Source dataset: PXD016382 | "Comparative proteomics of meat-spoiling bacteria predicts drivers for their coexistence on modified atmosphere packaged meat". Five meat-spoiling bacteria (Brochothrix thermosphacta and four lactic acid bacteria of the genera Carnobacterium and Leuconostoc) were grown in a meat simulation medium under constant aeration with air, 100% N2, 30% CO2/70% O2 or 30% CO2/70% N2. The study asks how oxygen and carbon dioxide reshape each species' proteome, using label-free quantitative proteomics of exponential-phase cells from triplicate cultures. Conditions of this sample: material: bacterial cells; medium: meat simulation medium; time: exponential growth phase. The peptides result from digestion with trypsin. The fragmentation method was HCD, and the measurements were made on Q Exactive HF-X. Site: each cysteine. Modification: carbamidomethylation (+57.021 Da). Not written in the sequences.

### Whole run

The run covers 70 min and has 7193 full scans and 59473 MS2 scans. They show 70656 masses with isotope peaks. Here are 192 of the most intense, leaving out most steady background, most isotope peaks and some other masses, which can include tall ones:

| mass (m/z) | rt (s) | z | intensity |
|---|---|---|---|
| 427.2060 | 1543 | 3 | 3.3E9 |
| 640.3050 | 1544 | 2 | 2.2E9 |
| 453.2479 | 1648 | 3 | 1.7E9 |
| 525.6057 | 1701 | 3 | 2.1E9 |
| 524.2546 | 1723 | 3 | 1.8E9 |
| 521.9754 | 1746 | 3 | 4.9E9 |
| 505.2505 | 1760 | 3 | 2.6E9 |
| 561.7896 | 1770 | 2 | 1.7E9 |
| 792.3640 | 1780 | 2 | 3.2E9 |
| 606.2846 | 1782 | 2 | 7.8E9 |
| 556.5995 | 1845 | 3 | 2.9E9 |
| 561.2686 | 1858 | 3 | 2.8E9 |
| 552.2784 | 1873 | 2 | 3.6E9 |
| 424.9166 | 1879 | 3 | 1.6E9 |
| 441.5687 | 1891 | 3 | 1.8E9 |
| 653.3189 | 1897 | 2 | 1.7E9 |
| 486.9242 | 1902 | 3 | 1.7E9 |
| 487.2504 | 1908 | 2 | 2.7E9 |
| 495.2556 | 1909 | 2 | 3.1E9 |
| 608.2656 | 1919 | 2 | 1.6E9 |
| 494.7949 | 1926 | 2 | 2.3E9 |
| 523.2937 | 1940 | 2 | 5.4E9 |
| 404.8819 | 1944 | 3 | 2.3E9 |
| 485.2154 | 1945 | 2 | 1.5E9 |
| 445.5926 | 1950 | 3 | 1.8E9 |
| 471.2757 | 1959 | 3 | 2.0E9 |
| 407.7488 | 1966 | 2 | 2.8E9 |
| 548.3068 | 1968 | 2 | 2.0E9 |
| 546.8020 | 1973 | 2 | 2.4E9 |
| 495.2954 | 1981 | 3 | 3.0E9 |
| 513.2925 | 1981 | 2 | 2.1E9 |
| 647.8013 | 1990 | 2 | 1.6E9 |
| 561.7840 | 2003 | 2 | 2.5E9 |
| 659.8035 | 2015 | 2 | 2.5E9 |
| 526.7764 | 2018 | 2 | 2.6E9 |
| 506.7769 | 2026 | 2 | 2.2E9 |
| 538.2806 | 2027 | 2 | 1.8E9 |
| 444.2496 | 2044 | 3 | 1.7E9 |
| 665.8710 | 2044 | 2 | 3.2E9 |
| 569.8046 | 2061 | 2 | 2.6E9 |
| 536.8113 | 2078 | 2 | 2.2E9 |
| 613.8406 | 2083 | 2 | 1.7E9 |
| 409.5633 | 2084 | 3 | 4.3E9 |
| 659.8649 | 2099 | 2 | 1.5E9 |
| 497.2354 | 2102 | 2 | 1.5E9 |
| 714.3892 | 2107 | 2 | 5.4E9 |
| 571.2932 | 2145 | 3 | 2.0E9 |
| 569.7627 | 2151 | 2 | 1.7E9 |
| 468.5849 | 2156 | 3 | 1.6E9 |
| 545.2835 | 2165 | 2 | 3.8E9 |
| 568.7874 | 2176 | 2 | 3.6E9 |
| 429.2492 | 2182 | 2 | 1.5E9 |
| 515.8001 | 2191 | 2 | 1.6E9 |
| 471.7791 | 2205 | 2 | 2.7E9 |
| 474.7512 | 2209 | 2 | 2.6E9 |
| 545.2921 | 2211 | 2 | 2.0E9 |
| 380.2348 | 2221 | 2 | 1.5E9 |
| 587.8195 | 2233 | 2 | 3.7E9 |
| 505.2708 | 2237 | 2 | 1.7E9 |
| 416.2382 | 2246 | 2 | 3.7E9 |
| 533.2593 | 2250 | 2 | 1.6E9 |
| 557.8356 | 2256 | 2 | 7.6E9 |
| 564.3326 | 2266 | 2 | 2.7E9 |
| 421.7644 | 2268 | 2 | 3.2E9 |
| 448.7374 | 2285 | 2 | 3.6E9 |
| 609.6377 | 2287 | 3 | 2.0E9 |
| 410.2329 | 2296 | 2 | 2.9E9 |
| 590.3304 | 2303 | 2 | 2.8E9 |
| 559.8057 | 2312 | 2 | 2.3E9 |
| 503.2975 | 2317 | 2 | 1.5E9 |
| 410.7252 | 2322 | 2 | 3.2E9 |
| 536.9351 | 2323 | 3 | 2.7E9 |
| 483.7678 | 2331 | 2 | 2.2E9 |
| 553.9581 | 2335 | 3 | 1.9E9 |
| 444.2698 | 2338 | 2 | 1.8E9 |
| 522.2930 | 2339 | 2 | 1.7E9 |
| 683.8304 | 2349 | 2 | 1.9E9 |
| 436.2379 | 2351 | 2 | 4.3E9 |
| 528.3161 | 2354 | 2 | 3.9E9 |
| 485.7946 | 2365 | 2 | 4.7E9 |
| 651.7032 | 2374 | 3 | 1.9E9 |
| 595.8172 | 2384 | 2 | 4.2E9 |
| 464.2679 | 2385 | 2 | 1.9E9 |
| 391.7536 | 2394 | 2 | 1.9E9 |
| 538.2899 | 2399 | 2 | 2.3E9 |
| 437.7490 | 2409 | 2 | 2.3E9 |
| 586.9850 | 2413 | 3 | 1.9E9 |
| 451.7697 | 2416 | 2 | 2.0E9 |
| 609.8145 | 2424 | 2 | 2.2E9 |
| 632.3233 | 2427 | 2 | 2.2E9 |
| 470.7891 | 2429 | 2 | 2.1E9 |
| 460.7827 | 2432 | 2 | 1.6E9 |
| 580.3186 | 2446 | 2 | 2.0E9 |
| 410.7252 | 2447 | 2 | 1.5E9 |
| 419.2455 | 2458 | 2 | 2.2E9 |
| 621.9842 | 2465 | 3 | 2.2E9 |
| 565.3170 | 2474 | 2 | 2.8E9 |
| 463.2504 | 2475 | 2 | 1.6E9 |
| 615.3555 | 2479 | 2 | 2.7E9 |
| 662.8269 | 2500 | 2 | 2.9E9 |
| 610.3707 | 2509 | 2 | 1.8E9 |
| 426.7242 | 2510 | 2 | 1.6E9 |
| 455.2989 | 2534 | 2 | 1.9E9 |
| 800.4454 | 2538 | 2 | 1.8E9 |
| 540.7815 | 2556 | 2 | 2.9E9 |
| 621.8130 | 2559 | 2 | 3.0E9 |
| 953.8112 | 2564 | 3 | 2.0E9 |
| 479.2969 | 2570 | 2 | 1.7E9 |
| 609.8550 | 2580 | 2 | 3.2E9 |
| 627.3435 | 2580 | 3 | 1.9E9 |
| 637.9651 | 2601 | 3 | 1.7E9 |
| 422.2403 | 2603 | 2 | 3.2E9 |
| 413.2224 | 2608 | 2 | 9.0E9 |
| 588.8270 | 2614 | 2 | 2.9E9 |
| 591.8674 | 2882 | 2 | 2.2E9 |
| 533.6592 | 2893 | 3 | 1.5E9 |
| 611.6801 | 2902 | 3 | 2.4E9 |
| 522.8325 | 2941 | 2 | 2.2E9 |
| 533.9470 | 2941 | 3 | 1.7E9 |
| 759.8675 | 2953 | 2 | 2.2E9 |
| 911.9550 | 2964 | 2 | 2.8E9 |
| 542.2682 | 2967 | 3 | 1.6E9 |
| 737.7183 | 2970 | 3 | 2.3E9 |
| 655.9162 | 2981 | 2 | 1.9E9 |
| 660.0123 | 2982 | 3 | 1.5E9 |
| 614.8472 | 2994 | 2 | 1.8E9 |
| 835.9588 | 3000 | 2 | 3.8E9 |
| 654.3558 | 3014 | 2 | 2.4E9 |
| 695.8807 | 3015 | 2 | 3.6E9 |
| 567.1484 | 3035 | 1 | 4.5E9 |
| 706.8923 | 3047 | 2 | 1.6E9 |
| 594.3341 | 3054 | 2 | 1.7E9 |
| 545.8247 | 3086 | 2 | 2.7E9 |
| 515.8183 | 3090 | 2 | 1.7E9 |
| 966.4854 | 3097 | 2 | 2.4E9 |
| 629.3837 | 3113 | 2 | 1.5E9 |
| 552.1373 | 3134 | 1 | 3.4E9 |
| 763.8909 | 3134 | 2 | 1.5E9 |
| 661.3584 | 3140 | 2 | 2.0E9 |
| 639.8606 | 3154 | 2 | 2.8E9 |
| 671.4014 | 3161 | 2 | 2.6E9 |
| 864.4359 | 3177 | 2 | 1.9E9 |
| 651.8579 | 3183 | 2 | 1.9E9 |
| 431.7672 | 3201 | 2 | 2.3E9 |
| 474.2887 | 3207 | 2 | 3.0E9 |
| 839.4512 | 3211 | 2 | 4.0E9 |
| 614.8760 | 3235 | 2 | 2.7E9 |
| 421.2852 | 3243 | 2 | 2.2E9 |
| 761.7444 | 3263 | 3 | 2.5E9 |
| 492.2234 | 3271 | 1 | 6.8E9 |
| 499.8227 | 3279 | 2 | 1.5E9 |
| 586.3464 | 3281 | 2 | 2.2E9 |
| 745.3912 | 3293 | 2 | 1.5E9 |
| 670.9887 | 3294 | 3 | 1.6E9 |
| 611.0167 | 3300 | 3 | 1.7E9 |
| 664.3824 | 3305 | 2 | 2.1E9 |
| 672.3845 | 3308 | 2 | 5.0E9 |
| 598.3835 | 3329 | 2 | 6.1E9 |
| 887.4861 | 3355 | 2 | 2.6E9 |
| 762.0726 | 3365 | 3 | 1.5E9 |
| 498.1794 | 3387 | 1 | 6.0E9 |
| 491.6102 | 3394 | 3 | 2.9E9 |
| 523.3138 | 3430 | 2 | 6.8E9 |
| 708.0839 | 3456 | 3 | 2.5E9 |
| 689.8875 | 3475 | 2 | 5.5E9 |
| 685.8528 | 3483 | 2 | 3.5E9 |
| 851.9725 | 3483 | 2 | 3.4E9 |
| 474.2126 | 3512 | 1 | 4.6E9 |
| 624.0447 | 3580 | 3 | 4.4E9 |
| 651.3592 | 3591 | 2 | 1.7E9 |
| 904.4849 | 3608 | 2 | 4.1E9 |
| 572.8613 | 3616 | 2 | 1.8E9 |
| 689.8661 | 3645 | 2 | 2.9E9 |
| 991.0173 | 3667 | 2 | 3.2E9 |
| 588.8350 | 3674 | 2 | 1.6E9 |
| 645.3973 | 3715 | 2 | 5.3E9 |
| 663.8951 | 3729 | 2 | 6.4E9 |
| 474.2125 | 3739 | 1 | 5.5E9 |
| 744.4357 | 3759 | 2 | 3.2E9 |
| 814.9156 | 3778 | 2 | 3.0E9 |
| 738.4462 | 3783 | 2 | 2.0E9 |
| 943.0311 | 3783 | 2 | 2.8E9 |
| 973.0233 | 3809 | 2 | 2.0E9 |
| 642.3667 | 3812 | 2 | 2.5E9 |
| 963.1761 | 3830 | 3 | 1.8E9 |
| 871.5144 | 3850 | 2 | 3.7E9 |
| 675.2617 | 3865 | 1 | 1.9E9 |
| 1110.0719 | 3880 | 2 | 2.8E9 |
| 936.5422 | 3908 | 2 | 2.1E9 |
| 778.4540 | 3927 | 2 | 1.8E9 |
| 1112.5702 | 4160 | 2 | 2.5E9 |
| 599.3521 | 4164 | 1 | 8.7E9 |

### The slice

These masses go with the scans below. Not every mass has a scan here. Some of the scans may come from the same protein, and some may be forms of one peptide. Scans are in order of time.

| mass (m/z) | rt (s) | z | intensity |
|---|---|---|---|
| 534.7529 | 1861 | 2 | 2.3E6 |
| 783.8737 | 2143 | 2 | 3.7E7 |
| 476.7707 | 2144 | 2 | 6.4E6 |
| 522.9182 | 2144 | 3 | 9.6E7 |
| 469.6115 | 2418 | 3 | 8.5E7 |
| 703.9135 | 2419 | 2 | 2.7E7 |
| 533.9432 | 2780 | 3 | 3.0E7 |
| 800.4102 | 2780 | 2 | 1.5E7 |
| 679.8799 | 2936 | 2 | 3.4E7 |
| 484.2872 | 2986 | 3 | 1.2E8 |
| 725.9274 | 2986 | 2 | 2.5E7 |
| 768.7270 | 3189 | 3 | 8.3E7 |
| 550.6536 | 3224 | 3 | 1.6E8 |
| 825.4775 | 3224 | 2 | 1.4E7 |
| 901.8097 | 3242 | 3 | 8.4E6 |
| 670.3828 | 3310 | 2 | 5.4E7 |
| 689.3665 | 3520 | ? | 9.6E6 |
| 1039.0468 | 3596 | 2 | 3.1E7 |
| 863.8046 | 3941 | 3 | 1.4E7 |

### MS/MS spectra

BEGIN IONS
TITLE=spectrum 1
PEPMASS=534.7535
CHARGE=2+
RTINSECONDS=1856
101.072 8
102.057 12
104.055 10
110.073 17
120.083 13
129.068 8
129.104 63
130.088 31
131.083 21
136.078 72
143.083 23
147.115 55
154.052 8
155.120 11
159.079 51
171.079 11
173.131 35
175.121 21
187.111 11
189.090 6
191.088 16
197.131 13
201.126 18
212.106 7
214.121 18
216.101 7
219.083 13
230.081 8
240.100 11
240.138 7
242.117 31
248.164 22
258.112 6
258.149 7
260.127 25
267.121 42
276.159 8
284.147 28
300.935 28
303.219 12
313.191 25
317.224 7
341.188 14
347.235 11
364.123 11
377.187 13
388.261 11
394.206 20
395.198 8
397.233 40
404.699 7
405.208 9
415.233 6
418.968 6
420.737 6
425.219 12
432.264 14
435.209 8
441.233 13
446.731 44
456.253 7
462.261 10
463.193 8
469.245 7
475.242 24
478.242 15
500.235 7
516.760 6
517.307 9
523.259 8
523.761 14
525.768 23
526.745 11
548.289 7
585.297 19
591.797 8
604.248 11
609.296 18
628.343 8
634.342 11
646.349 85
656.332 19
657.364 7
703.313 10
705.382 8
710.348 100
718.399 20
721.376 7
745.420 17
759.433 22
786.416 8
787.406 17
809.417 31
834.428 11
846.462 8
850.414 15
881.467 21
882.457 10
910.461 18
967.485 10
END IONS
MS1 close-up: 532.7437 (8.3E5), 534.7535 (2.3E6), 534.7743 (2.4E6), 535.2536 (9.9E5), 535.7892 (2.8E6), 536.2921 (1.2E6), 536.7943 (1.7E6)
Peptide call: SMEAAM(ox)VTGR (tentative, 55%); SM(ox)EAAMVTGR (speculative, 30%)
The site of the modification is ambiguous.
Protein: Ribonuclease J (rnj, A0A2R8A0Y3)
Interpreted peaks under the best match: 102.057 (imm E), 104.055 (imm M), 175.121 (y1), 191.088 (a2), 219.083 (b2), 415.233 (y4-NH3), 432.264 (y4), 721.376 (y7), 786.416 (y8-CH4SO), 850.414 (y8)
Apparently also in the isolation window: TGTVTM(ox)DVTK (2+), giving 147.115 (y1), 159.079 (b2), 248.164 (y2), 260.127 (b3), 347.235 (y3), 462.261 (y4), 609.296 (y5), 710.348 (y6), 809.417 (y7), 910.461 (y8), 967.485 (y9)

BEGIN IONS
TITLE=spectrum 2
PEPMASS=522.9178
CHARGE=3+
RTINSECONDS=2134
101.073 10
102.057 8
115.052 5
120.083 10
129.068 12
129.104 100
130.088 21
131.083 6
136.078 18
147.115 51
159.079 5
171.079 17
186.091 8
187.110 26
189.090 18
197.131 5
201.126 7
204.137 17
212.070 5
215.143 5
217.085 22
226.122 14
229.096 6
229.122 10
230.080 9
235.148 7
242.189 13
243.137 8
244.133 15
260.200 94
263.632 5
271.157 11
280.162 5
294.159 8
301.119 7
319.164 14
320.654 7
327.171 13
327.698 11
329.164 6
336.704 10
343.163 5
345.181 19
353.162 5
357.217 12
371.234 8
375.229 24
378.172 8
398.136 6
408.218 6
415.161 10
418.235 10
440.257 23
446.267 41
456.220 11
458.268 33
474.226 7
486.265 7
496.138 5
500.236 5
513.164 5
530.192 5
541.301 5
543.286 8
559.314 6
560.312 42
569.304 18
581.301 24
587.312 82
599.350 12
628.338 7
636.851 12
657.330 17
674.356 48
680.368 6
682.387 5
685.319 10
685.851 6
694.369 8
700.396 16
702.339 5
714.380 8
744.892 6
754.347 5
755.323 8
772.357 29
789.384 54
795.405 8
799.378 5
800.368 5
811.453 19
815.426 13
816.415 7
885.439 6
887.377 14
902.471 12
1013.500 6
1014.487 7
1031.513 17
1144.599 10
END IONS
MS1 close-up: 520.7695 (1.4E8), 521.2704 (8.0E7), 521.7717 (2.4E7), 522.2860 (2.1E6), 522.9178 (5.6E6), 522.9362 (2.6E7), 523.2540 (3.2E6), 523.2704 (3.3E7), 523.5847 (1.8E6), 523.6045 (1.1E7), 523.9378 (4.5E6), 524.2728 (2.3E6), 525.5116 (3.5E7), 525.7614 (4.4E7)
Peptide call: SAGHFNASDVYVDGK (firm, 99%)
Protein: Ribonuclease J (rnj, A0A2R8A0Y3)
Interpreted peaks: 120.083 (imm F), 129.104 (y1-H2O), 130.088 (y1-NH3), 131.083 (a2), 136.078 (imm Y), 147.115 (y1), 159.079 (b2), 187.110 (y2-NH3), 204.137 (y2), 319.164 (y3), 343.163 (b7^2), 353.162 (b4), 418.235 (y4), 500.236 (b5), 581.301 (y5), 680.368 (y6), 685.319 (b7), 755.323 (b8-NH3), 795.405 (y7), 887.377 (b9)

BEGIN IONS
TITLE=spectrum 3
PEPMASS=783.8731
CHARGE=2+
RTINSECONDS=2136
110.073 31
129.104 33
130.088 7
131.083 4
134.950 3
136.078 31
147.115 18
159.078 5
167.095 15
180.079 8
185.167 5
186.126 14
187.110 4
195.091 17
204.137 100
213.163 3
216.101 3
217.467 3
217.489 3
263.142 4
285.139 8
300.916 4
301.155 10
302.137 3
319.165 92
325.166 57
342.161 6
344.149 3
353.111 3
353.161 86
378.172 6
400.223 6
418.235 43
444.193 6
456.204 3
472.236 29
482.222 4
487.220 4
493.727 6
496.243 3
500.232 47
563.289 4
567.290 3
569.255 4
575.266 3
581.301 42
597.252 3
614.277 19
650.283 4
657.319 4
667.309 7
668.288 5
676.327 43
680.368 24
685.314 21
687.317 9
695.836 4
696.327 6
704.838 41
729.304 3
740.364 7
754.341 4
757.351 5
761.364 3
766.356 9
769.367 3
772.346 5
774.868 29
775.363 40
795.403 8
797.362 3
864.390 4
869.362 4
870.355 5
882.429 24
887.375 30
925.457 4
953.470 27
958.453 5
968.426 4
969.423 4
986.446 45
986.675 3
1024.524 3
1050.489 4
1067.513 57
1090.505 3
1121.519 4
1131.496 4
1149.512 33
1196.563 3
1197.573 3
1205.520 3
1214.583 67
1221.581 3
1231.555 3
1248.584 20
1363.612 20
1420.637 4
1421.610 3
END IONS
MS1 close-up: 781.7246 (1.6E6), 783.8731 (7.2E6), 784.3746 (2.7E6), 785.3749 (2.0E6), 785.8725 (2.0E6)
Same neutral mass as scan 2, in a different charge state and at about the same time. The peaks in common include scan 2's b9, y1, y2, y3, y4, y5, y6 and y7.
Peptide call: SAGHFNASDVYVDGK (firm, 99%)
Protein: Ribonuclease J (rnj, A0A2R8A0Y3)
Interpreted peaks: 110.073 (imm H), 129.104 (y1-H2O), 130.088 (y1-NH3), 131.083 (a2), 136.078 (imm Y), 147.115 (y1), 159.078 (b2), 167.095 (internal GH-CO), 186.126 (y2-H2O), 187.110 (y2-NH3), 195.091 (internal GH), 204.137 (y2), 216.101 (b3), 263.142 (internal VY), 285.139 (internal HF), 301.155 (y3-H2O), 302.137 (y3-NH3), 319.165 (y3), 325.166 (a4), 342.161 (internal GHF), 353.161 (b4), 378.172 (internal DVY), 400.223 (y4-H2O), 418.235 (y4), 444.193 (b9^2), 456.204 (internal GHFN), 472.236 (a5), 482.222 (b5-H2O), 493.727 (b10^2), 500.232 (b5), 563.289 (y5-H2O), 581.301 (y5), 597.252 (b6-NH3), 614.277 (b6), 657.319 (a7), 667.309 (b7-H2O), 668.288 (b7-NH3), 676.327 (y12^2), 680.368 (y6), 685.314 (b7), 695.836 (y13-H2O^2), 696.327 (y13-NH3^2), 704.838 (y13^2), 740.364 (y14^2), 754.341 (b8-H2O), 772.346 (b8), 774.868 (precursor-H2O^2), 775.363 (precursor-NH3^2), 795.403 (y7), 869.362 (b9-H2O), 870.355 (b9-NH3), 882.429 (y8), 887.375 (b9), 953.470 (y9), 958.453 (a10), 968.426 (b10-H2O), 969.423 (b10-NH3), 986.446 (b10), 1050.489 (y10-NH3), 1067.513 (y10), 1121.519 (a11), 1131.496 (b11-H2O), 1149.512 (b11), 1214.583 (y11), 1231.555 (b12-NH3), 1248.584 (b12), 1363.612 (b13), 1420.637 (b14)

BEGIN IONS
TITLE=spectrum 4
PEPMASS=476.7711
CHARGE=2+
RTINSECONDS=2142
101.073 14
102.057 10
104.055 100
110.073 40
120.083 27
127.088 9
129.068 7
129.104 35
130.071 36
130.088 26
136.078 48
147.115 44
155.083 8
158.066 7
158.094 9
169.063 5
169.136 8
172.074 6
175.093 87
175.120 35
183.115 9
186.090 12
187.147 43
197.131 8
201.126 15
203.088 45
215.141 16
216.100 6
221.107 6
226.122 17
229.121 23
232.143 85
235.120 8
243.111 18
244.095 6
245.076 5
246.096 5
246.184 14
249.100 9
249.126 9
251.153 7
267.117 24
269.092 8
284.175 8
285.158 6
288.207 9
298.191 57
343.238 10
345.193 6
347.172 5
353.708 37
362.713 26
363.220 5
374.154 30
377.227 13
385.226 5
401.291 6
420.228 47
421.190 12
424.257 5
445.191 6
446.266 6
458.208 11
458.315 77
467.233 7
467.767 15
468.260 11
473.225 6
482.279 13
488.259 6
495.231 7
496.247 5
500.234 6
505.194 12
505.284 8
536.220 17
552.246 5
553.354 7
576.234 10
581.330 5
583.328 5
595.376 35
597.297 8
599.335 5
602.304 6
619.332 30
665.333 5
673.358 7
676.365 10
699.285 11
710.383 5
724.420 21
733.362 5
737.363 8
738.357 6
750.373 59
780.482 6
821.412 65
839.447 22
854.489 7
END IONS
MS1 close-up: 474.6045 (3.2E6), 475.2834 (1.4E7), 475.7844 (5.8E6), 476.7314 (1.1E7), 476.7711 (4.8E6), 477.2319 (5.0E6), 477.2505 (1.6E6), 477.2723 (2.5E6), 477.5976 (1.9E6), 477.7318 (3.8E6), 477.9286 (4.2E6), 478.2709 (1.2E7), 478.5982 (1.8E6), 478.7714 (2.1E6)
Peptide call: LDEHGLLR (firm, 99%)
Protein: Ribonuclease J (rnj, A0A2R8A0Y3)
Interpreted peaks: 102.057 (imm E), 110.073 (imm H), 158.094 (y1-NH3), 175.120 (y1), 201.126 (a2), 229.121 (b2), 288.207 (y2), 298.191 (y5^2), 353.708 (y6-H2O^2), 362.713 (y6^2), 401.291 (y3), 420.228 (y7^2), 458.315 (y4), 467.233 (a4), 467.767 (precursor-H2O^2), 468.260 (precursor-NH3^2), 495.231 (b4), 552.246 (b5), 595.376 (y5), 665.333 (b6), 724.420 (y6), 839.447 (y7)
Apparently also in the isolation window: MAMNQMVK (2+), giving 147.115 (y1), 203.088 (b2), 246.184 (y2), 377.227 (y3), 505.284 (y4), 576.234 (b5), 619.332 (y5), 750.373 (y6), 821.412 (y7)

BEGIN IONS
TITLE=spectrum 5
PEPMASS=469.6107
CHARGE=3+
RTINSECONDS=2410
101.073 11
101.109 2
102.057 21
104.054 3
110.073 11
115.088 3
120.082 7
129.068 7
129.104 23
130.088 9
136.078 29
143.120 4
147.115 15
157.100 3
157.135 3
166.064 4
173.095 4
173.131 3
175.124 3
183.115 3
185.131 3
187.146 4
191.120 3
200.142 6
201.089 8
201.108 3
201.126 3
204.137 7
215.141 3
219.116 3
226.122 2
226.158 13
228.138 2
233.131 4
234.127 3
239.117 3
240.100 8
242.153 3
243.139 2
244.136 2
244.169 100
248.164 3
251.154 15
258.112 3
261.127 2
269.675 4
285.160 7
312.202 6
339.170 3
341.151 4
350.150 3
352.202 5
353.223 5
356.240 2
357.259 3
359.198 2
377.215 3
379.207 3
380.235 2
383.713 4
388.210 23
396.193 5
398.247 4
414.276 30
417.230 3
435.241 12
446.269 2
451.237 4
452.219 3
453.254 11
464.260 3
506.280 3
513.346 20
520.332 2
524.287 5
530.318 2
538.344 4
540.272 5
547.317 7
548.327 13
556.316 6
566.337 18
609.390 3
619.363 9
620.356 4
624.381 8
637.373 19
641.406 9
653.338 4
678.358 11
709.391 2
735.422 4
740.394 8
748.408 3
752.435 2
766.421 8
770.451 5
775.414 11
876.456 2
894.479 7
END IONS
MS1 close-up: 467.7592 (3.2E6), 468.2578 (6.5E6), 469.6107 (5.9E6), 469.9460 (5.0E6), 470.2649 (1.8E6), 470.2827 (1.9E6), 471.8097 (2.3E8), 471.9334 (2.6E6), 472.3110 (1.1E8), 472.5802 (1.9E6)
Peptide call: IHTTLAEQVGIPK (firm, 99%)
Protein: Ribonuclease J (rnj, A0A2R8A0Y3)
Interpreted peaks: 101.073 (imm Q), 101.109 (imm K), 102.057 (imm E), 110.073 (imm H), 129.104 (y1-H2O), 130.088 (y1-NH3), 147.115 (y1), 157.100 (internal VG), 157.135 (internal LA-CO), 173.095 (internal AE-CO), 185.131 (internal LA), 187.146 (internal TL-CO), 200.142 (internal QV-CO), 201.089 (internal AE), 215.141 (internal TL), 226.158 (y2-H2O), 228.138 (internal QV), 239.117 (internal HT), 240.100 (internal EQ-H2O), 244.169 (y2), 251.154 (b2), 258.112 (internal EQ), 285.160 (internal QVG), 352.202 (b3), 377.215 (y7-NH3^2), 383.713 (b7^2), 398.247 (internal QVGI), 414.276 (y4), 435.241 (b4-H2O), 453.254 (b4), 513.346 (y5), 538.344 (a5), 548.327 (b5-H2O), 566.337 (b5), 619.363 (b6-H2O), 624.381 (y6-NH3), 637.373 (b6), 641.406 (y6), 748.408 (b7-H2O), 752.435 (y7-H2O), 766.421 (b7), 770.451 (y7), 894.479 (b8)

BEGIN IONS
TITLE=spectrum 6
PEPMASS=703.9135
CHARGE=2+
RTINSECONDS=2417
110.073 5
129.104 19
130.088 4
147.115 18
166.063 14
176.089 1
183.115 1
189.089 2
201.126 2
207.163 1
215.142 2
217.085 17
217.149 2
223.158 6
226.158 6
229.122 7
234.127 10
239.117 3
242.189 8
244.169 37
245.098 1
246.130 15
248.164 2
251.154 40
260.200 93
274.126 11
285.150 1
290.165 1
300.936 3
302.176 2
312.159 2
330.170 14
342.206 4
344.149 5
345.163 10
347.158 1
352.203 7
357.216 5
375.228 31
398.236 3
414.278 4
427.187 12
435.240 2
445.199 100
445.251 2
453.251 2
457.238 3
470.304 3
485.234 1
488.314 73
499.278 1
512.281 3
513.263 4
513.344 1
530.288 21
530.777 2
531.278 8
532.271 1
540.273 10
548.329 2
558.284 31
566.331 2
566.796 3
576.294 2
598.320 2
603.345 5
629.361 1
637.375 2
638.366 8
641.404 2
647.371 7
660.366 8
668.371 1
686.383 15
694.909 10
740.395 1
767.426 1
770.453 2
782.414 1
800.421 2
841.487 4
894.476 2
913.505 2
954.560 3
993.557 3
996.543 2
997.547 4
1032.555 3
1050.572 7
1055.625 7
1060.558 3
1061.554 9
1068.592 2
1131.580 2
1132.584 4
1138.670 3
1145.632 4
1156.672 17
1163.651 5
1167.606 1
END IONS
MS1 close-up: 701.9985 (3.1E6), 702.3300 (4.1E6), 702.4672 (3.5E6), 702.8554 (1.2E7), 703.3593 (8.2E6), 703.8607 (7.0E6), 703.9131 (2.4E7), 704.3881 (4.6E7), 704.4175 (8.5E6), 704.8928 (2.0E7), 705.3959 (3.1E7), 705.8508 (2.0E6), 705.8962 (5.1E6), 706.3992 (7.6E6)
Same neutral mass as scan 5, at another charge and at about the same time. The peaks in common include scan 5's b6, b8, y1, y2, y4, y5, y6 and y7.
Peptide call: IHTTLAEQVGIPK (firm, 99%)
Protein: Ribonuclease J (rnj, A0A2R8A0Y3)
Interpreted peaks: 110.073 (imm H), 129.104 (y1-H2O), 130.088 (y1-NH3), 147.115 (y1), 223.158 (a2), 226.158 (y2-H2O), 244.169 (y2), 251.154 (b2), 352.203 (b3), 414.278 (y4), 435.240 (b4-H2O), 453.251 (b4), 513.344 (y5), 548.329 (b5-H2O), 566.331 (b5), 637.375 (b6), 638.366 (y12-H2O^2), 641.404 (y6), 647.371 (y12^2), 694.909 (precursor-H2O^2), 770.453 (y7), 841.487 (y8), 894.476 (b8), 993.557 (b9), 1032.555 (b10-H2O), 1050.572 (b10), 1055.625 (y10), 1138.670 (y11-H2O), 1156.672 (y11), 1163.651 (b11)

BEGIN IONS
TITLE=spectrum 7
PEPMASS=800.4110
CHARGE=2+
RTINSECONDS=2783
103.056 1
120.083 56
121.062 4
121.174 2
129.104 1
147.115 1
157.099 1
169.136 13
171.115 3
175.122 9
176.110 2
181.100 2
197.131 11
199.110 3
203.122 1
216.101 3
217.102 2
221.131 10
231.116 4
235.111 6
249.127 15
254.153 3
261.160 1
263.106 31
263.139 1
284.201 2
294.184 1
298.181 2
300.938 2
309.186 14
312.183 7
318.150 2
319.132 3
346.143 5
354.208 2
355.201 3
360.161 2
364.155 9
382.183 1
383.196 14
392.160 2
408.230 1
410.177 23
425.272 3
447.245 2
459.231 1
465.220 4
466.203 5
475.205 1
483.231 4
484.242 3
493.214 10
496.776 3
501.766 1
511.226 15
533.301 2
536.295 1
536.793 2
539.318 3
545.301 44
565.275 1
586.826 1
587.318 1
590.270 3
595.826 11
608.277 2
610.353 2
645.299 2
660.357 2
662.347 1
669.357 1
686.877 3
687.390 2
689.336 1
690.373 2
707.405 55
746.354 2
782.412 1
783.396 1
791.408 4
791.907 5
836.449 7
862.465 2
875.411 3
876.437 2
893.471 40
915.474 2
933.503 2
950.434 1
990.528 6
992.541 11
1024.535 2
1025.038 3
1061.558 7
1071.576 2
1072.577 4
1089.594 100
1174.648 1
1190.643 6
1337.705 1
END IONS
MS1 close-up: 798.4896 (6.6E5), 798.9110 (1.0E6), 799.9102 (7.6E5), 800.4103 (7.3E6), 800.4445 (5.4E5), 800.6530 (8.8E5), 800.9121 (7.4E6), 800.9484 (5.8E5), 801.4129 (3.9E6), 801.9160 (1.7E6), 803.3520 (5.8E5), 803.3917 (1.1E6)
Peptide call: FDFTPVGEPANLHR (firm, 99%)
Protein: Ribonuclease J (rnj, A0A2R8A0Y3)
Interpreted peaks: 120.083 (imm F), 169.136 (internal PV-CO), 171.115 (internal TP-CO), 175.122 (y1), 181.100 (internal TP-H2O), 197.131 (internal PV), 199.110 (internal TP), 221.131 (internal FT-CO), 231.116 (internal FT-H2O), 235.111 (a2), 249.127 (internal FT), 254.153 (internal PVG), 263.106 (b2), 298.181 (internal TPV), 312.183 (y2), 346.143 (internal DFT-H2O), 355.201 (internal TPVG), 364.155 (internal DFT), 382.183 (a3), 383.196 (internal PVGE), 410.177 (b3), 425.272 (y3), 483.231 (a4), 493.214 (b4-H2O), 496.776 (y9^2), 511.226 (b4), 536.295 (y10-H2O^2), 536.793 (y10-NH3^2), 545.301 (y10^2), 586.826 (y11-H2O^2), 587.318 (y11-NH3^2), 590.270 (b5-H2O), 595.826 (y11^2), 608.277 (b5), 610.353 (y5), 660.357 (y12-H2O^2), 669.357 (y12^2), 689.336 (b6-H2O), 690.373 (y6-NH3), 707.405 (y6), 746.354 (b7-H2O), 791.408 (precursor-H2O^2), 791.907 (precursor-H2O^2 iso1), 836.449 (y7), 875.411 (b8-H2O), 876.437 (y8-NH3), 893.471 (y8), 992.541 (y9), 1071.576 (y10-H2O), 1072.577 (y10-NH3), 1089.594 (y10), 1190.643 (y11), 1337.705 (y12)
Apparently also in the isolation window: VGAPTIAGATVEGTVEK (2+), giving 147.115 (y1), 157.099 (b2), 533.301 (y5), 662.347 (y6), 862.465 (y8), 933.503 (y9), 990.528 (y10), 1061.558 (y11), 1174.648 (y12)

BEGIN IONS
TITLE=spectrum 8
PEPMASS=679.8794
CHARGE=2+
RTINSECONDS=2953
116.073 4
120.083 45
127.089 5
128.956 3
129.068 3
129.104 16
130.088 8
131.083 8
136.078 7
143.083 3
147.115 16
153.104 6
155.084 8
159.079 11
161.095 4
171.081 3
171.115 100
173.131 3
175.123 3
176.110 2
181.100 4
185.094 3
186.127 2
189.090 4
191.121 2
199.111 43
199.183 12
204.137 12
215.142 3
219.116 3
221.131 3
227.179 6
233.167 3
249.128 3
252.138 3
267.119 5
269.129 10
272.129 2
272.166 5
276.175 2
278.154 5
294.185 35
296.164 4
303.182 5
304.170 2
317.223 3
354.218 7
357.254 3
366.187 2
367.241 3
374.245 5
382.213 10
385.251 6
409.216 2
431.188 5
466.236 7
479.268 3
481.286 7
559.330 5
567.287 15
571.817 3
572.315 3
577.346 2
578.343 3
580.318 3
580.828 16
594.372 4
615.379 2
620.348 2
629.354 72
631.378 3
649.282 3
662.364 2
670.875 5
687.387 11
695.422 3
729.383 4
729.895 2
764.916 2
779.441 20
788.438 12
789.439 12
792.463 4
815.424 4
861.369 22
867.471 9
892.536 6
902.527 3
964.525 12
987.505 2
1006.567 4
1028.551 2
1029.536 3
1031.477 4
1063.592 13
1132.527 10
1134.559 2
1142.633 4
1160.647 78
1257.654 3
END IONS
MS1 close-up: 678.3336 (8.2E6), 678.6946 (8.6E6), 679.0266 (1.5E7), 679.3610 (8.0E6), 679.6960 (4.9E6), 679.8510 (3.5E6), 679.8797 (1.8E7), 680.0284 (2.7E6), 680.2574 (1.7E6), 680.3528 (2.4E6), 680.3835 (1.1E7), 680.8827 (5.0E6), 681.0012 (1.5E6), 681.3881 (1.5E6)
Peptide call: TPPGNIVLTGDFK (firm, 99%)
Protein: Ribonuclease J (rnj, A0A2R8A0Y3)
Interpreted peaks: 120.083 (imm F), 127.089 (internal PG-CO), 129.104 (y1-H2O), 130.088 (y1-NH3), 131.083 (internal TG-CO), 147.115 (y1), 155.084 (internal PG), 159.079 (internal TG), 171.115 (a2), 181.100 (b2-H2O), 199.111 (b2), 215.142 (internal LT), 252.138 (internal PPG), 269.129 (internal PGN), 272.166 (internal LTG), 276.175 (y2-H2O), 278.154 (b3-H2O), 294.185 (y2), 296.164 (b3), 382.213 (internal PGNI), 409.216 (y3), 466.236 (y4), 479.268 (internal PPGNI), 481.286 (internal PGNIV), 567.287 (y5), 571.817 (y11-H2O^2), 572.315 (y11-NH3^2), 580.318 (b6), 580.828 (y11^2), 594.372 (internal PGNIVL), 620.348 (y12-H2O^2), 629.354 (y12^2), 662.364 (b7-NH3), 670.875 (precursor-H2O^2), 779.441 (y7), 1006.567 (y9), 1063.592 (y10), 1142.633 (y11-H2O), 1160.647 (y11)

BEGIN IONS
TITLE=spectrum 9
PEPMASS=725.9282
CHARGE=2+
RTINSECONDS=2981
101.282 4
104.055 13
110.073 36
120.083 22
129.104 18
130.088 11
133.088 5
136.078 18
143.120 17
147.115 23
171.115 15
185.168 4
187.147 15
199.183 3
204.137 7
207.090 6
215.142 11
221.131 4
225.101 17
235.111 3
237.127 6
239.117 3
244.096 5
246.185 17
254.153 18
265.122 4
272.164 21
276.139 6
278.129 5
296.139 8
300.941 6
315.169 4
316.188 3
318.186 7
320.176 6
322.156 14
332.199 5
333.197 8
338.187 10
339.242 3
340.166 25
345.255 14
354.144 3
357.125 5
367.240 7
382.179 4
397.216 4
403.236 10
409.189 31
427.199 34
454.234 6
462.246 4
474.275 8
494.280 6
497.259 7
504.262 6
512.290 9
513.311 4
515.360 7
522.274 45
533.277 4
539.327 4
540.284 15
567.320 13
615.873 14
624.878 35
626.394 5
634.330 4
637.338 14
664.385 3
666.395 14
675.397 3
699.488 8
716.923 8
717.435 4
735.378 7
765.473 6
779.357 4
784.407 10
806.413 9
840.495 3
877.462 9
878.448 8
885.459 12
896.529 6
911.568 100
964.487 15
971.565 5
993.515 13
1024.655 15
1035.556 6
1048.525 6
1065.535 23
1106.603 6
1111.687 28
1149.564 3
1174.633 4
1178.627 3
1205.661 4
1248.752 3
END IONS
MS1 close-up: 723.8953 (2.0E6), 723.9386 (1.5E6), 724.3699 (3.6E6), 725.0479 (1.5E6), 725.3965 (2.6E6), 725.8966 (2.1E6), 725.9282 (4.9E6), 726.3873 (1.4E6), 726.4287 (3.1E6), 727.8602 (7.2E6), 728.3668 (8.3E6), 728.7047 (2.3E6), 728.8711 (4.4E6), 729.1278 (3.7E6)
Peptide call: TTHSIPDALGIVVK (firm, 99%)
Protein: Ribonuclease J (rnj, A0A2R8A0Y3)
Interpreted peaks: 110.073 (imm H), 129.104 (y1-H2O), 130.088 (y1-NH3), 147.115 (y1), 207.090 (internal HS-H2O), 225.101 (internal HS), 239.117 (internal TH), 246.185 (y2), 320.176 (internal HSI-H2O), 322.156 (b3-H2O), 338.187 (internal HSI), 340.166 (b3), 345.255 (y3), 397.216 (internal IPDA), 409.189 (b4-H2O), 427.199 (b4), 454.234 (internal PDALG), 497.259 (b10^2), 512.290 (a5), 515.360 (y5), 522.274 (b5-H2O), 540.284 (b5), 567.320 (internal PDALGI), 615.873 (y12-H2O^2), 624.878 (y12^2), 637.338 (b6), 666.395 (y13-H2O^2), 675.397 (y13^2), 699.488 (y7), 716.923 (precursor-H2O^2), 911.568 (y9), 993.515 (b10), 1024.655 (y10), 1106.603 (b11), 1111.687 (y11), 1205.661 (b12), 1248.752 (y12)
Apparently also in the isolation window: GITITSAATTAEWK (2+), giving 171.115 (b2), 272.164 (b3), 333.197 (y2), 533.277 (y4), 634.330 (y5), 735.378 (y6), 806.413 (y7), 964.487 (y9), 1065.535 (y10), 1178.627 (y11)

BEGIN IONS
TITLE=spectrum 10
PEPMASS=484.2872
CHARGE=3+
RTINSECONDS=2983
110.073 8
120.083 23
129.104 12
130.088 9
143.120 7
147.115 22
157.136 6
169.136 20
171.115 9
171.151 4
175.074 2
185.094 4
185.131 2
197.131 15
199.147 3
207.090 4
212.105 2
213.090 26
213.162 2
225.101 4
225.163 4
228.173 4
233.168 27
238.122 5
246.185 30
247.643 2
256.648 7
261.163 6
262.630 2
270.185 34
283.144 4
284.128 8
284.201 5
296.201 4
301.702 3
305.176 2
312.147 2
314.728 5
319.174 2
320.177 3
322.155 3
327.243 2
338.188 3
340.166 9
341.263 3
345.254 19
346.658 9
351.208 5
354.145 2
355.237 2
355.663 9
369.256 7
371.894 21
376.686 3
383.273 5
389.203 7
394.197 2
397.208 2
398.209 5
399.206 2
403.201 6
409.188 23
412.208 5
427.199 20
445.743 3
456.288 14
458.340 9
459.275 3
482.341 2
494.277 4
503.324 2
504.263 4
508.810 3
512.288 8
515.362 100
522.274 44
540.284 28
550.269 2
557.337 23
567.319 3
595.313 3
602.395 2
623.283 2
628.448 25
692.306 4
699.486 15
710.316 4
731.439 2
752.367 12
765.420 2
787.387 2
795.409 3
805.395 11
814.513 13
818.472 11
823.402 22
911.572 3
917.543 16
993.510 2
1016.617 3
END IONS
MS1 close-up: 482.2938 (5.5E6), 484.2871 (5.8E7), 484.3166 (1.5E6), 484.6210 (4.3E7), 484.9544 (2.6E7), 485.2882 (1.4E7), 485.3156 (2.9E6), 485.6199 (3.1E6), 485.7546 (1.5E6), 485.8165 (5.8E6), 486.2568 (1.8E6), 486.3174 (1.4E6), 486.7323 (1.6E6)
Same neutral mass as scan 9, in a different charge state and at about the same time. The peaks in common include scan 9's b5, b10, y1, y2, y3, y5, y7 and y9.
Peptide call: TTHSIPDALGIVVK (firm, 99%)
Protein: Ribonuclease J (rnj, A0A2R8A0Y3)
Interpreted peaks: 110.073 (imm H), 129.104 (y1-H2O), 130.088 (y1-NH3), 143.120 (internal LG-CO), 147.115 (y1), 157.136 (internal AL-CO), 171.115 (internal LG), 171.151 (internal VV-CO), 185.094 (b2-H2O), 185.131 (internal AL), 199.147 (internal VV), 207.090 (internal HS-H2O), 213.090 (internal PD), 213.162 (internal IV), 225.101 (internal HS), 228.173 (y2-H2O), 246.185 (y2), 270.185 (internal GIV), 284.128 (internal PDA), 284.201 (internal LGI), 314.728 (y6^2), 319.174 (b6^2), 320.177 (internal HSI-H2O), 322.155 (b3-H2O), 327.243 (y3-H2O), 338.188 (internal HSI), 340.166 (b3), 345.254 (y3), 355.237 (internal ALGI), 369.256 (internal GIVV), 376.686 (b7^2), 383.273 (internal LGIV), 399.206 (a4), 403.201 (b8-H2O^2), 409.188 (b4-H2O), 412.208 (b8^2), 427.199 (b4), 456.288 (y9^2), 458.340 (y4), 512.288 (a5), 515.362 (y5), 522.274 (b5-H2O), 540.284 (b5), 567.319 (internal PDALGI), 628.448 (y6), 699.486 (y7), 752.367 (b7), 795.409 (a8), 805.395 (b8-H2O), 814.513 (y8), 823.402 (b8), 911.572 (y9), 993.510 (b10)

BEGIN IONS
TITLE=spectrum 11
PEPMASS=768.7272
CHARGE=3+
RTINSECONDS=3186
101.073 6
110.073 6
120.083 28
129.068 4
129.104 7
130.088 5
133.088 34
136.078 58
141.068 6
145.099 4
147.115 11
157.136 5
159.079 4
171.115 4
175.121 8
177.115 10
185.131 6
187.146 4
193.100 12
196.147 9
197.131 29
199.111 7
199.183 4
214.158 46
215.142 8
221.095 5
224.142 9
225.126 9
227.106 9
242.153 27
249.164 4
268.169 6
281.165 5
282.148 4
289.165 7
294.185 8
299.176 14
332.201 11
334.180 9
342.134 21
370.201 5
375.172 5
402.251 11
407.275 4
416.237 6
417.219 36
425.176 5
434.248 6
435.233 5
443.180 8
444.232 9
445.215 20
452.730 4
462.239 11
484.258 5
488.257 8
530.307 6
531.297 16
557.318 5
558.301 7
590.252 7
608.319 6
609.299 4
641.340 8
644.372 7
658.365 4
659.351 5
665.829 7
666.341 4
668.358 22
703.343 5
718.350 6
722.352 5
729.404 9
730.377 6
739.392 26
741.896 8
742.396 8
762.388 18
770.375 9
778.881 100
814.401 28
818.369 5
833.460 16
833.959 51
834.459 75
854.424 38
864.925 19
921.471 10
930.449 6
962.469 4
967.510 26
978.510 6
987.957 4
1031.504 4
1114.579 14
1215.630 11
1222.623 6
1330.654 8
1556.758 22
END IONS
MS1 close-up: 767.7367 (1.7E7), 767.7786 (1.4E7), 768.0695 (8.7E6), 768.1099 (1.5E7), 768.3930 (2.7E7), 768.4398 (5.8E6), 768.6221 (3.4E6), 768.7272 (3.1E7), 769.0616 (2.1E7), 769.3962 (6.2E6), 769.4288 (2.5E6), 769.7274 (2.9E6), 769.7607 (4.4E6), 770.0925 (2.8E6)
Peptide call: QLGYITAPEDTFIDAHELNR picked at isotope +1 (firm, 99%)
Protein: Ribonuclease J (rnj, A0A2R8A0Y3)
Interpreted peaks: 101.073 (a1), 110.073 (imm H), 120.083 (imm F), 136.078 (imm Y), 171.115 (internal LG), 175.121 (y1), 187.146 (internal IT-CO), 193.100 (internal GY-CO), 197.131 (internal IT-H2O), 199.111 (internal PE-CO), 214.158 (a2), 215.142 (internal IT), 221.095 (internal GY), 224.142 (b2-H2O), 225.126 (b2-NH3), 227.106 (internal PE), 242.153 (b2), 281.165 (b3-H2O), 282.148 (b3-NH3), 289.165 (y2), 299.176 (b3), 334.180 (internal LGY), 342.134 (internal PED), 370.201 (y6^2), 402.251 (y3), 434.248 (a4), 435.233 (internal GYIT), 444.232 (b4-H2O), 445.215 (b4-NH3), 462.239 (b4), 484.258 (y8^2), 531.297 (y4), 557.318 (b5-H2O), 558.301 (b5-NH3), 590.252 (internal PEDTF), 608.319 (y10^2), 658.365 (b6-H2O), 659.351 (b6-NH3), 665.829 (y11^2), 668.358 (y5), 703.343 (internal PEDTFI), 729.404 (b7-H2O), 739.392 (y6), 762.388 (precursor-H2O^3), 770.375 (y13-NH3^2), 778.881 (y13^2), 814.401 (y14^2), 854.424 (y7), 864.925 (y15^2), 921.471 (y16^2), 967.510 (y8), 1031.504 (y18^2), 1114.579 (y9), 1215.630 (y10), 1330.654 (y11), 1556.758 (y13)

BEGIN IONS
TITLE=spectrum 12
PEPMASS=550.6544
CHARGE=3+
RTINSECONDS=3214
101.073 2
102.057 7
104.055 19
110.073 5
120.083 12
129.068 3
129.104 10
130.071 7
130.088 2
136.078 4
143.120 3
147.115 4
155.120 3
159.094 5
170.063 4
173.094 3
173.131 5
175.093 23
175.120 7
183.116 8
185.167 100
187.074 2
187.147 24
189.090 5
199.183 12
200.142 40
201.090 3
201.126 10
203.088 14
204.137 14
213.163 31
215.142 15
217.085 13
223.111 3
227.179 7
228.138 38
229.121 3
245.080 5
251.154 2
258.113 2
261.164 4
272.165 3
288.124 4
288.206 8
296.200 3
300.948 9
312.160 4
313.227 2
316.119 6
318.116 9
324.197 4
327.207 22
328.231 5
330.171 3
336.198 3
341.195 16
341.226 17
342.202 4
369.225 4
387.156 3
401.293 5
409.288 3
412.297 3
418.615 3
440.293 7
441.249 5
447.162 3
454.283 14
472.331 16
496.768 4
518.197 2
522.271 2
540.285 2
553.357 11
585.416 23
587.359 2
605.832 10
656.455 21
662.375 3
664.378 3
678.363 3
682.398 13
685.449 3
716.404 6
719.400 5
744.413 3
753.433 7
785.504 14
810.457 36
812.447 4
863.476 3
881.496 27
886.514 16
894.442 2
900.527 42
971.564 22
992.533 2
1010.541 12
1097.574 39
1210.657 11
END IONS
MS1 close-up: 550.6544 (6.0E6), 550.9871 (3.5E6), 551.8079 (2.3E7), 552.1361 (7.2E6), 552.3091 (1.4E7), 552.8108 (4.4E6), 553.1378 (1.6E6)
Peptide call: VINLLSEAGAEVIHGK (firm, 99%)
Protein: Ribonuclease J (rnj, A0A2R8A0Y3)
Interpreted peaks: 102.057 (imm E), 110.073 (imm H), 129.104 (y1-H2O), 130.088 (y1-NH3), 147.115 (y1), 185.167 (a2), 204.137 (y2), 213.163 (b2), 258.113 (internal EAG), 288.124 (internal SEA), 312.160 (internal LSE-H2O), 327.207 (b3), 330.171 (internal LSE), 341.195 (y3), 341.226 (internal INL), 412.297 (a4), 440.293 (b4), 441.249 (y9^2), 454.283 (y4), 496.768 (y10-H2O^2), 540.285 (y11-H2O^2), 553.357 (y5), 605.832 (y12^2), 662.375 (y13^2), 682.398 (y6), 719.400 (y14^2), 753.433 (y7), 810.457 (y8), 881.496 (y9), 992.533 (y10-H2O), 1010.541 (y10), 1097.574 (y11), 1210.657 (y12)
Apparently also in the isolation window: TIGIELADLR (2+), giving 175.120 (y1), 215.142 (b2), 272.165 (b3), 288.206 (y2), 587.359 (y5), 716.404 (y6), 886.514 (y8)

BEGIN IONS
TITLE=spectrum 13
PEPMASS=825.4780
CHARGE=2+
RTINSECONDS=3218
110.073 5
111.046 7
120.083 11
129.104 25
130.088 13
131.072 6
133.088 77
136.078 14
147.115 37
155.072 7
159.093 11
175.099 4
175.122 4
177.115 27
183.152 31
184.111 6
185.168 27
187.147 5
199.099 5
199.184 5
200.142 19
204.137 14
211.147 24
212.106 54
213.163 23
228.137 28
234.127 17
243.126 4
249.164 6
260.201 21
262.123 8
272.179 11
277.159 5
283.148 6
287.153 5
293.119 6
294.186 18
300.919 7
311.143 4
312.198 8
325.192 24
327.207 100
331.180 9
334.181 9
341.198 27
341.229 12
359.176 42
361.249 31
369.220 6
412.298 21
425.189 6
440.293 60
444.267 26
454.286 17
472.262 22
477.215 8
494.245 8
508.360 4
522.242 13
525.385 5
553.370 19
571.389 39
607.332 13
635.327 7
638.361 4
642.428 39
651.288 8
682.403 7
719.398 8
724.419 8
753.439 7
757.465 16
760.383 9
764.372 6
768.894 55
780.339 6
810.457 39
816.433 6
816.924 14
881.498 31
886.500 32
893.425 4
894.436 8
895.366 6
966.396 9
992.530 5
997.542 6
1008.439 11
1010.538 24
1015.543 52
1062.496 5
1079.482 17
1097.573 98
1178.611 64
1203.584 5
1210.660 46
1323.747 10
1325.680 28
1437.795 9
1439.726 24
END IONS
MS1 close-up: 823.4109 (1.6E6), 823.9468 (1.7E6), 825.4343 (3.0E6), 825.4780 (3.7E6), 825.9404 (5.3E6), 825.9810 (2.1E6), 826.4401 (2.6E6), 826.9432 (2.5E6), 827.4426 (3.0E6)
Same neutral mass as scan 12, at another charge and at about the same time. The peaks in common include that scan's y6, y7, y8, y9, y10, y11, y12 and y14^2.
Peptide call: VINLLSEAGAEVIHGK (firm, 99%)
Protein: Ribonuclease J (rnj, A0A2R8A0Y3)
Interpreted peaks: 110.073 (imm H), 129.104 (y1-H2O), 130.088 (y1-NH3), 147.115 (y1), 185.168 (a2), 204.137 (y2), 213.163 (b2), 327.207 (b3), 341.198 (y3), 412.298 (a4), 440.293 (b4), 454.286 (y4), 682.403 (y6), 719.398 (y14^2), 753.439 (y7), 810.457 (y8), 881.498 (y9), 992.530 (y10-H2O), 1010.538 (y10), 1097.573 (y11), 1210.660 (y12), 1323.747 (y13), 1437.795 (y14)
Apparently also in the isolation window: LPNFYEEDAPITIK (2+), giving 211.147 (b2), 260.201 (y2), 325.192 (b3), 361.249 (y3), 472.262 (b4), 571.389 (y5), 635.327 (b5), 642.428 (y6), 764.372 (b6), 886.500 (y8), 1008.439 (b8), 1015.543 (y9), 1079.482 (b9), 1178.611 (y10), 1325.680 (y11), 1439.726 (y12)

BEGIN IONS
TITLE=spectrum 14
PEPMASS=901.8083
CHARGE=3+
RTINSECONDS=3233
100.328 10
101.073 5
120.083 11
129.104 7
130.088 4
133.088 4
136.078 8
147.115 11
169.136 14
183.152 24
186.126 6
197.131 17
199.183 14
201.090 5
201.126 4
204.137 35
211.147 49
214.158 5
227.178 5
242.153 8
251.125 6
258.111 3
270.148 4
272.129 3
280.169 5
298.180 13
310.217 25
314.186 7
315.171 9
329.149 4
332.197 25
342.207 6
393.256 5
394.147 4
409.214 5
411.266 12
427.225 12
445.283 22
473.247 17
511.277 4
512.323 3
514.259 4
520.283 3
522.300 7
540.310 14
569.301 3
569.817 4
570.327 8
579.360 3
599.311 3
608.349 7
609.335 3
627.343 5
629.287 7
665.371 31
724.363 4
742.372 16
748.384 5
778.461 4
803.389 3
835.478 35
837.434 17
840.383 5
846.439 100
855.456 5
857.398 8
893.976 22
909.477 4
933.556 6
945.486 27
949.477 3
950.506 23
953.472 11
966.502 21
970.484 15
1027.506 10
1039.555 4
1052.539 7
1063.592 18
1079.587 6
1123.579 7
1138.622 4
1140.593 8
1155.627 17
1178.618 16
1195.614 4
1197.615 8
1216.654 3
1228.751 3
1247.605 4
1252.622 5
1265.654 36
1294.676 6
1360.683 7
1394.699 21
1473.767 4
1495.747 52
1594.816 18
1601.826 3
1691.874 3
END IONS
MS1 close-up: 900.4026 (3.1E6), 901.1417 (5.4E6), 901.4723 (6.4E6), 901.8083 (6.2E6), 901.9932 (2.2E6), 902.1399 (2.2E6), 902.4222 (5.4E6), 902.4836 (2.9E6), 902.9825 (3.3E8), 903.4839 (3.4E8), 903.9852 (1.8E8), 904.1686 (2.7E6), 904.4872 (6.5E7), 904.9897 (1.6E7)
Peptide call: QISIQPGDTVVFSSSPIPGNTTSVNR picked at isotope +2 (speculative, 35%)
Protein: Ribonuclease J (rnj, A0A2R8A0Y3), if the peptide is right
Interpreted peaks: 101.073 (a1), 120.083 (imm F), 214.158 (a2), 242.153 (b2), 473.247 (y9^2), 570.327 (b5), 945.486 (y9), 1039.555 (b10), 1138.622 (b11), 1155.627 (y11), 1178.618 (y23-NH3^2)

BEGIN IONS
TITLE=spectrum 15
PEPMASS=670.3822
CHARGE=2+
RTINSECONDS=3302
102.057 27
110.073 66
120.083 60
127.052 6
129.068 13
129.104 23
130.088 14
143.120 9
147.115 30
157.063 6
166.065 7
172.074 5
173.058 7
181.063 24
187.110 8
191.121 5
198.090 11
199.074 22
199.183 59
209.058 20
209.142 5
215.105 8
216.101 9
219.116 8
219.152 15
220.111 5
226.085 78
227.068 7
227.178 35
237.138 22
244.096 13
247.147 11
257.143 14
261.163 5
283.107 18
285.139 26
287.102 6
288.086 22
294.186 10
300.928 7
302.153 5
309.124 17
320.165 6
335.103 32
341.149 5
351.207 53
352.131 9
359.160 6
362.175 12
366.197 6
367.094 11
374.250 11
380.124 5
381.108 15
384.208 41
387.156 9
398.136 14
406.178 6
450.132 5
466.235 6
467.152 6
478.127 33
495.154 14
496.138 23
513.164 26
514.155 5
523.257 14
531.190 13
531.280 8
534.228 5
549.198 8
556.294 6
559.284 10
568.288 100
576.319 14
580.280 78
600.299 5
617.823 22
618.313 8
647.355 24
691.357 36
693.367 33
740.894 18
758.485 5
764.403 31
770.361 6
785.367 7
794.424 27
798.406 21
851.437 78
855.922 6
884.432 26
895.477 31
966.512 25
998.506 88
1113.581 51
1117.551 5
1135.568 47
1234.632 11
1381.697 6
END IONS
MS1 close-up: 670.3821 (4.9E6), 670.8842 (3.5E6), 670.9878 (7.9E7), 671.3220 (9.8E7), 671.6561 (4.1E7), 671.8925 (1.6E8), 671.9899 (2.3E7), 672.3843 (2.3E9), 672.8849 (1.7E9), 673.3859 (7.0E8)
Peptide call: IIFATFASNISR (firm, 99%)
Protein: Ribonuclease J (rnj, A0A2R8A0Y3)
Interpreted peaks: 120.083 (imm F), 199.183 (a2), 227.178 (b2), 374.250 (b3), 559.284 (y5-NH3), 576.319 (y5), 647.355 (y6), 794.424 (y7), 895.477 (y8), 966.512 (y9), 1113.581 (y10)
Apparently also in the isolation window: ENGDDVFVHFSAIGGDGFK (3+), giving 147.115 (y1), 244.096 (b2), 294.186 (y2), 351.207 (y3), 466.235 (y4), 523.257 (y5), 580.280 (y6), 693.367 (y7), 764.403 (y8), 851.437 (y9), 998.506 (y10), 1135.568 (y11), 1234.632 (y12)

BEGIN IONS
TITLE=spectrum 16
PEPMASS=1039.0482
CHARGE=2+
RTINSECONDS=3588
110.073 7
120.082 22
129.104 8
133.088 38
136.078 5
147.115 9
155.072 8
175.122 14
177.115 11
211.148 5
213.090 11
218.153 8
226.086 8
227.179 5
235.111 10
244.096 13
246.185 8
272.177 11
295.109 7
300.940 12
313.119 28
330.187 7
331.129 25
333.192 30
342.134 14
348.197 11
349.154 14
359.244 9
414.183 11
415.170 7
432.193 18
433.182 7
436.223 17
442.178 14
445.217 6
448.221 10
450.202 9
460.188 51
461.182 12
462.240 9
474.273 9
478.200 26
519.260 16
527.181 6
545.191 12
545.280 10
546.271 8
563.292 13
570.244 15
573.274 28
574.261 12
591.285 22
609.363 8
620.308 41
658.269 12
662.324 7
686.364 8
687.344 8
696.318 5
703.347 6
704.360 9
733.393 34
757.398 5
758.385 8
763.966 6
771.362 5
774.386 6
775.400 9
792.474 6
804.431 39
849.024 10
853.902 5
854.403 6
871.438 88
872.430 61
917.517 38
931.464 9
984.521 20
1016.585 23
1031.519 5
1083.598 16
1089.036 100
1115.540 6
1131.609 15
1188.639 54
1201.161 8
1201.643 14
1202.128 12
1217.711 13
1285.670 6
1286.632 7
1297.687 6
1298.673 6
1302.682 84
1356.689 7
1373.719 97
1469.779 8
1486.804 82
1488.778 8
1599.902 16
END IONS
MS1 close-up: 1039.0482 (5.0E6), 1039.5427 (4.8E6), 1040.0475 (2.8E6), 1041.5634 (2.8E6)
Peptide call: ENSFILANGDVLALTADSAR (firm, 99%)
Protein: Ribonuclease J (rnj, A0A2R8A0Y3)
Interpreted peaks: 120.082 (imm F), 175.122 (y1), 226.086 (b2-H2O), 227.179 (internal IL), 235.111 (internal SF), 244.096 (b2), 313.119 (b3-H2O), 330.187 (internal SFI-H2O), 331.129 (b3), 333.192 (y3), 348.197 (internal SFI), 349.154 (internal NSF), 448.221 (y4), 450.202 (a4), 460.188 (b4-H2O), 462.240 (internal NSFI), 478.200 (b4), 519.260 (y5), 563.292 (a5), 573.274 (b5-H2O), 574.261 (b5-NH3), 591.285 (b5), 620.308 (y6), 686.364 (b6-H2O), 687.344 (b6-NH3), 733.393 (y7), 757.398 (b7-H2O), 758.385 (b7-NH3), 804.431 (y8), 871.438 (b8-H2O), 872.430 (b8-NH3), 917.517 (y9), 1016.585 (y10), 1131.609 (y11), 1188.639 (y12), 1302.682 (y13), 1356.689 (y14-NH3), 1373.719 (y14), 1469.779 (y15-NH3), 1486.804 (y15), 1599.902 (y16)

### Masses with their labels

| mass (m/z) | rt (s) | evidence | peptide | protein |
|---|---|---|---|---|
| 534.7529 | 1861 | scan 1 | SMEAAM(ox)VTGR (site uncertain) | rnj |
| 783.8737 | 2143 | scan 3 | SAGHFNASDVYVDGK | rnj |
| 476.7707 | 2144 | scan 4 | LDEHGLLR | rnj |
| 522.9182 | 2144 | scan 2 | SAGHFNASDVYVDGK | rnj |
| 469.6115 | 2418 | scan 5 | IHTTLAEQVGIPK | rnj |
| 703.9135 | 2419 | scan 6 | IHTTLAEQVGIPK | rnj |
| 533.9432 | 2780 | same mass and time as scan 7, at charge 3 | FDFTPVGEPANLHR | rnj |
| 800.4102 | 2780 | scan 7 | FDFTPVGEPANLHR | rnj |
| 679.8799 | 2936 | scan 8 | TPPGNIVLTGDFK | rnj |
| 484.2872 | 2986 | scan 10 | TTHSIPDALGIVVK | rnj |
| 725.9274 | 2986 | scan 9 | TTHSIPDALGIVVK | rnj |
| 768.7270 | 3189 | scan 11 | QLGYITAPEDTFIDAHELNR picked at isotope +1 | rnj |
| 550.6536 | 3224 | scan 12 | VINLLSEAGAEVIHGK | rnj |
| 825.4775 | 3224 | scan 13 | VINLLSEAGAEVIHGK | rnj |
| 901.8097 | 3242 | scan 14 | QISIQPGDTVVFSSSPIPGNTTSVNR picked at isotope +2 (only a guess) | rnj, if the peptide is right |
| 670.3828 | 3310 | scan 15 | IIFATFASNISR | rnj |
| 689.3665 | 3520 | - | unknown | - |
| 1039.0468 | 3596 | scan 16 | ENSFILANGDVLALTADSAR | rnj |
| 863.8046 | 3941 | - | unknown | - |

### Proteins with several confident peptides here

- Scans 1, 2, 3, 4, 5, 6, 7, 8, 9, 10, 11, 12, 13, 15 and 16: 11 peptides of Ribonuclease J (rnj, A0A2R8A0Y3). These scans cover residues 109-116, 141-181, 227-238, 259-288, 345-360 and 399-446 of its 556 residues. Scan 14 may belong here too.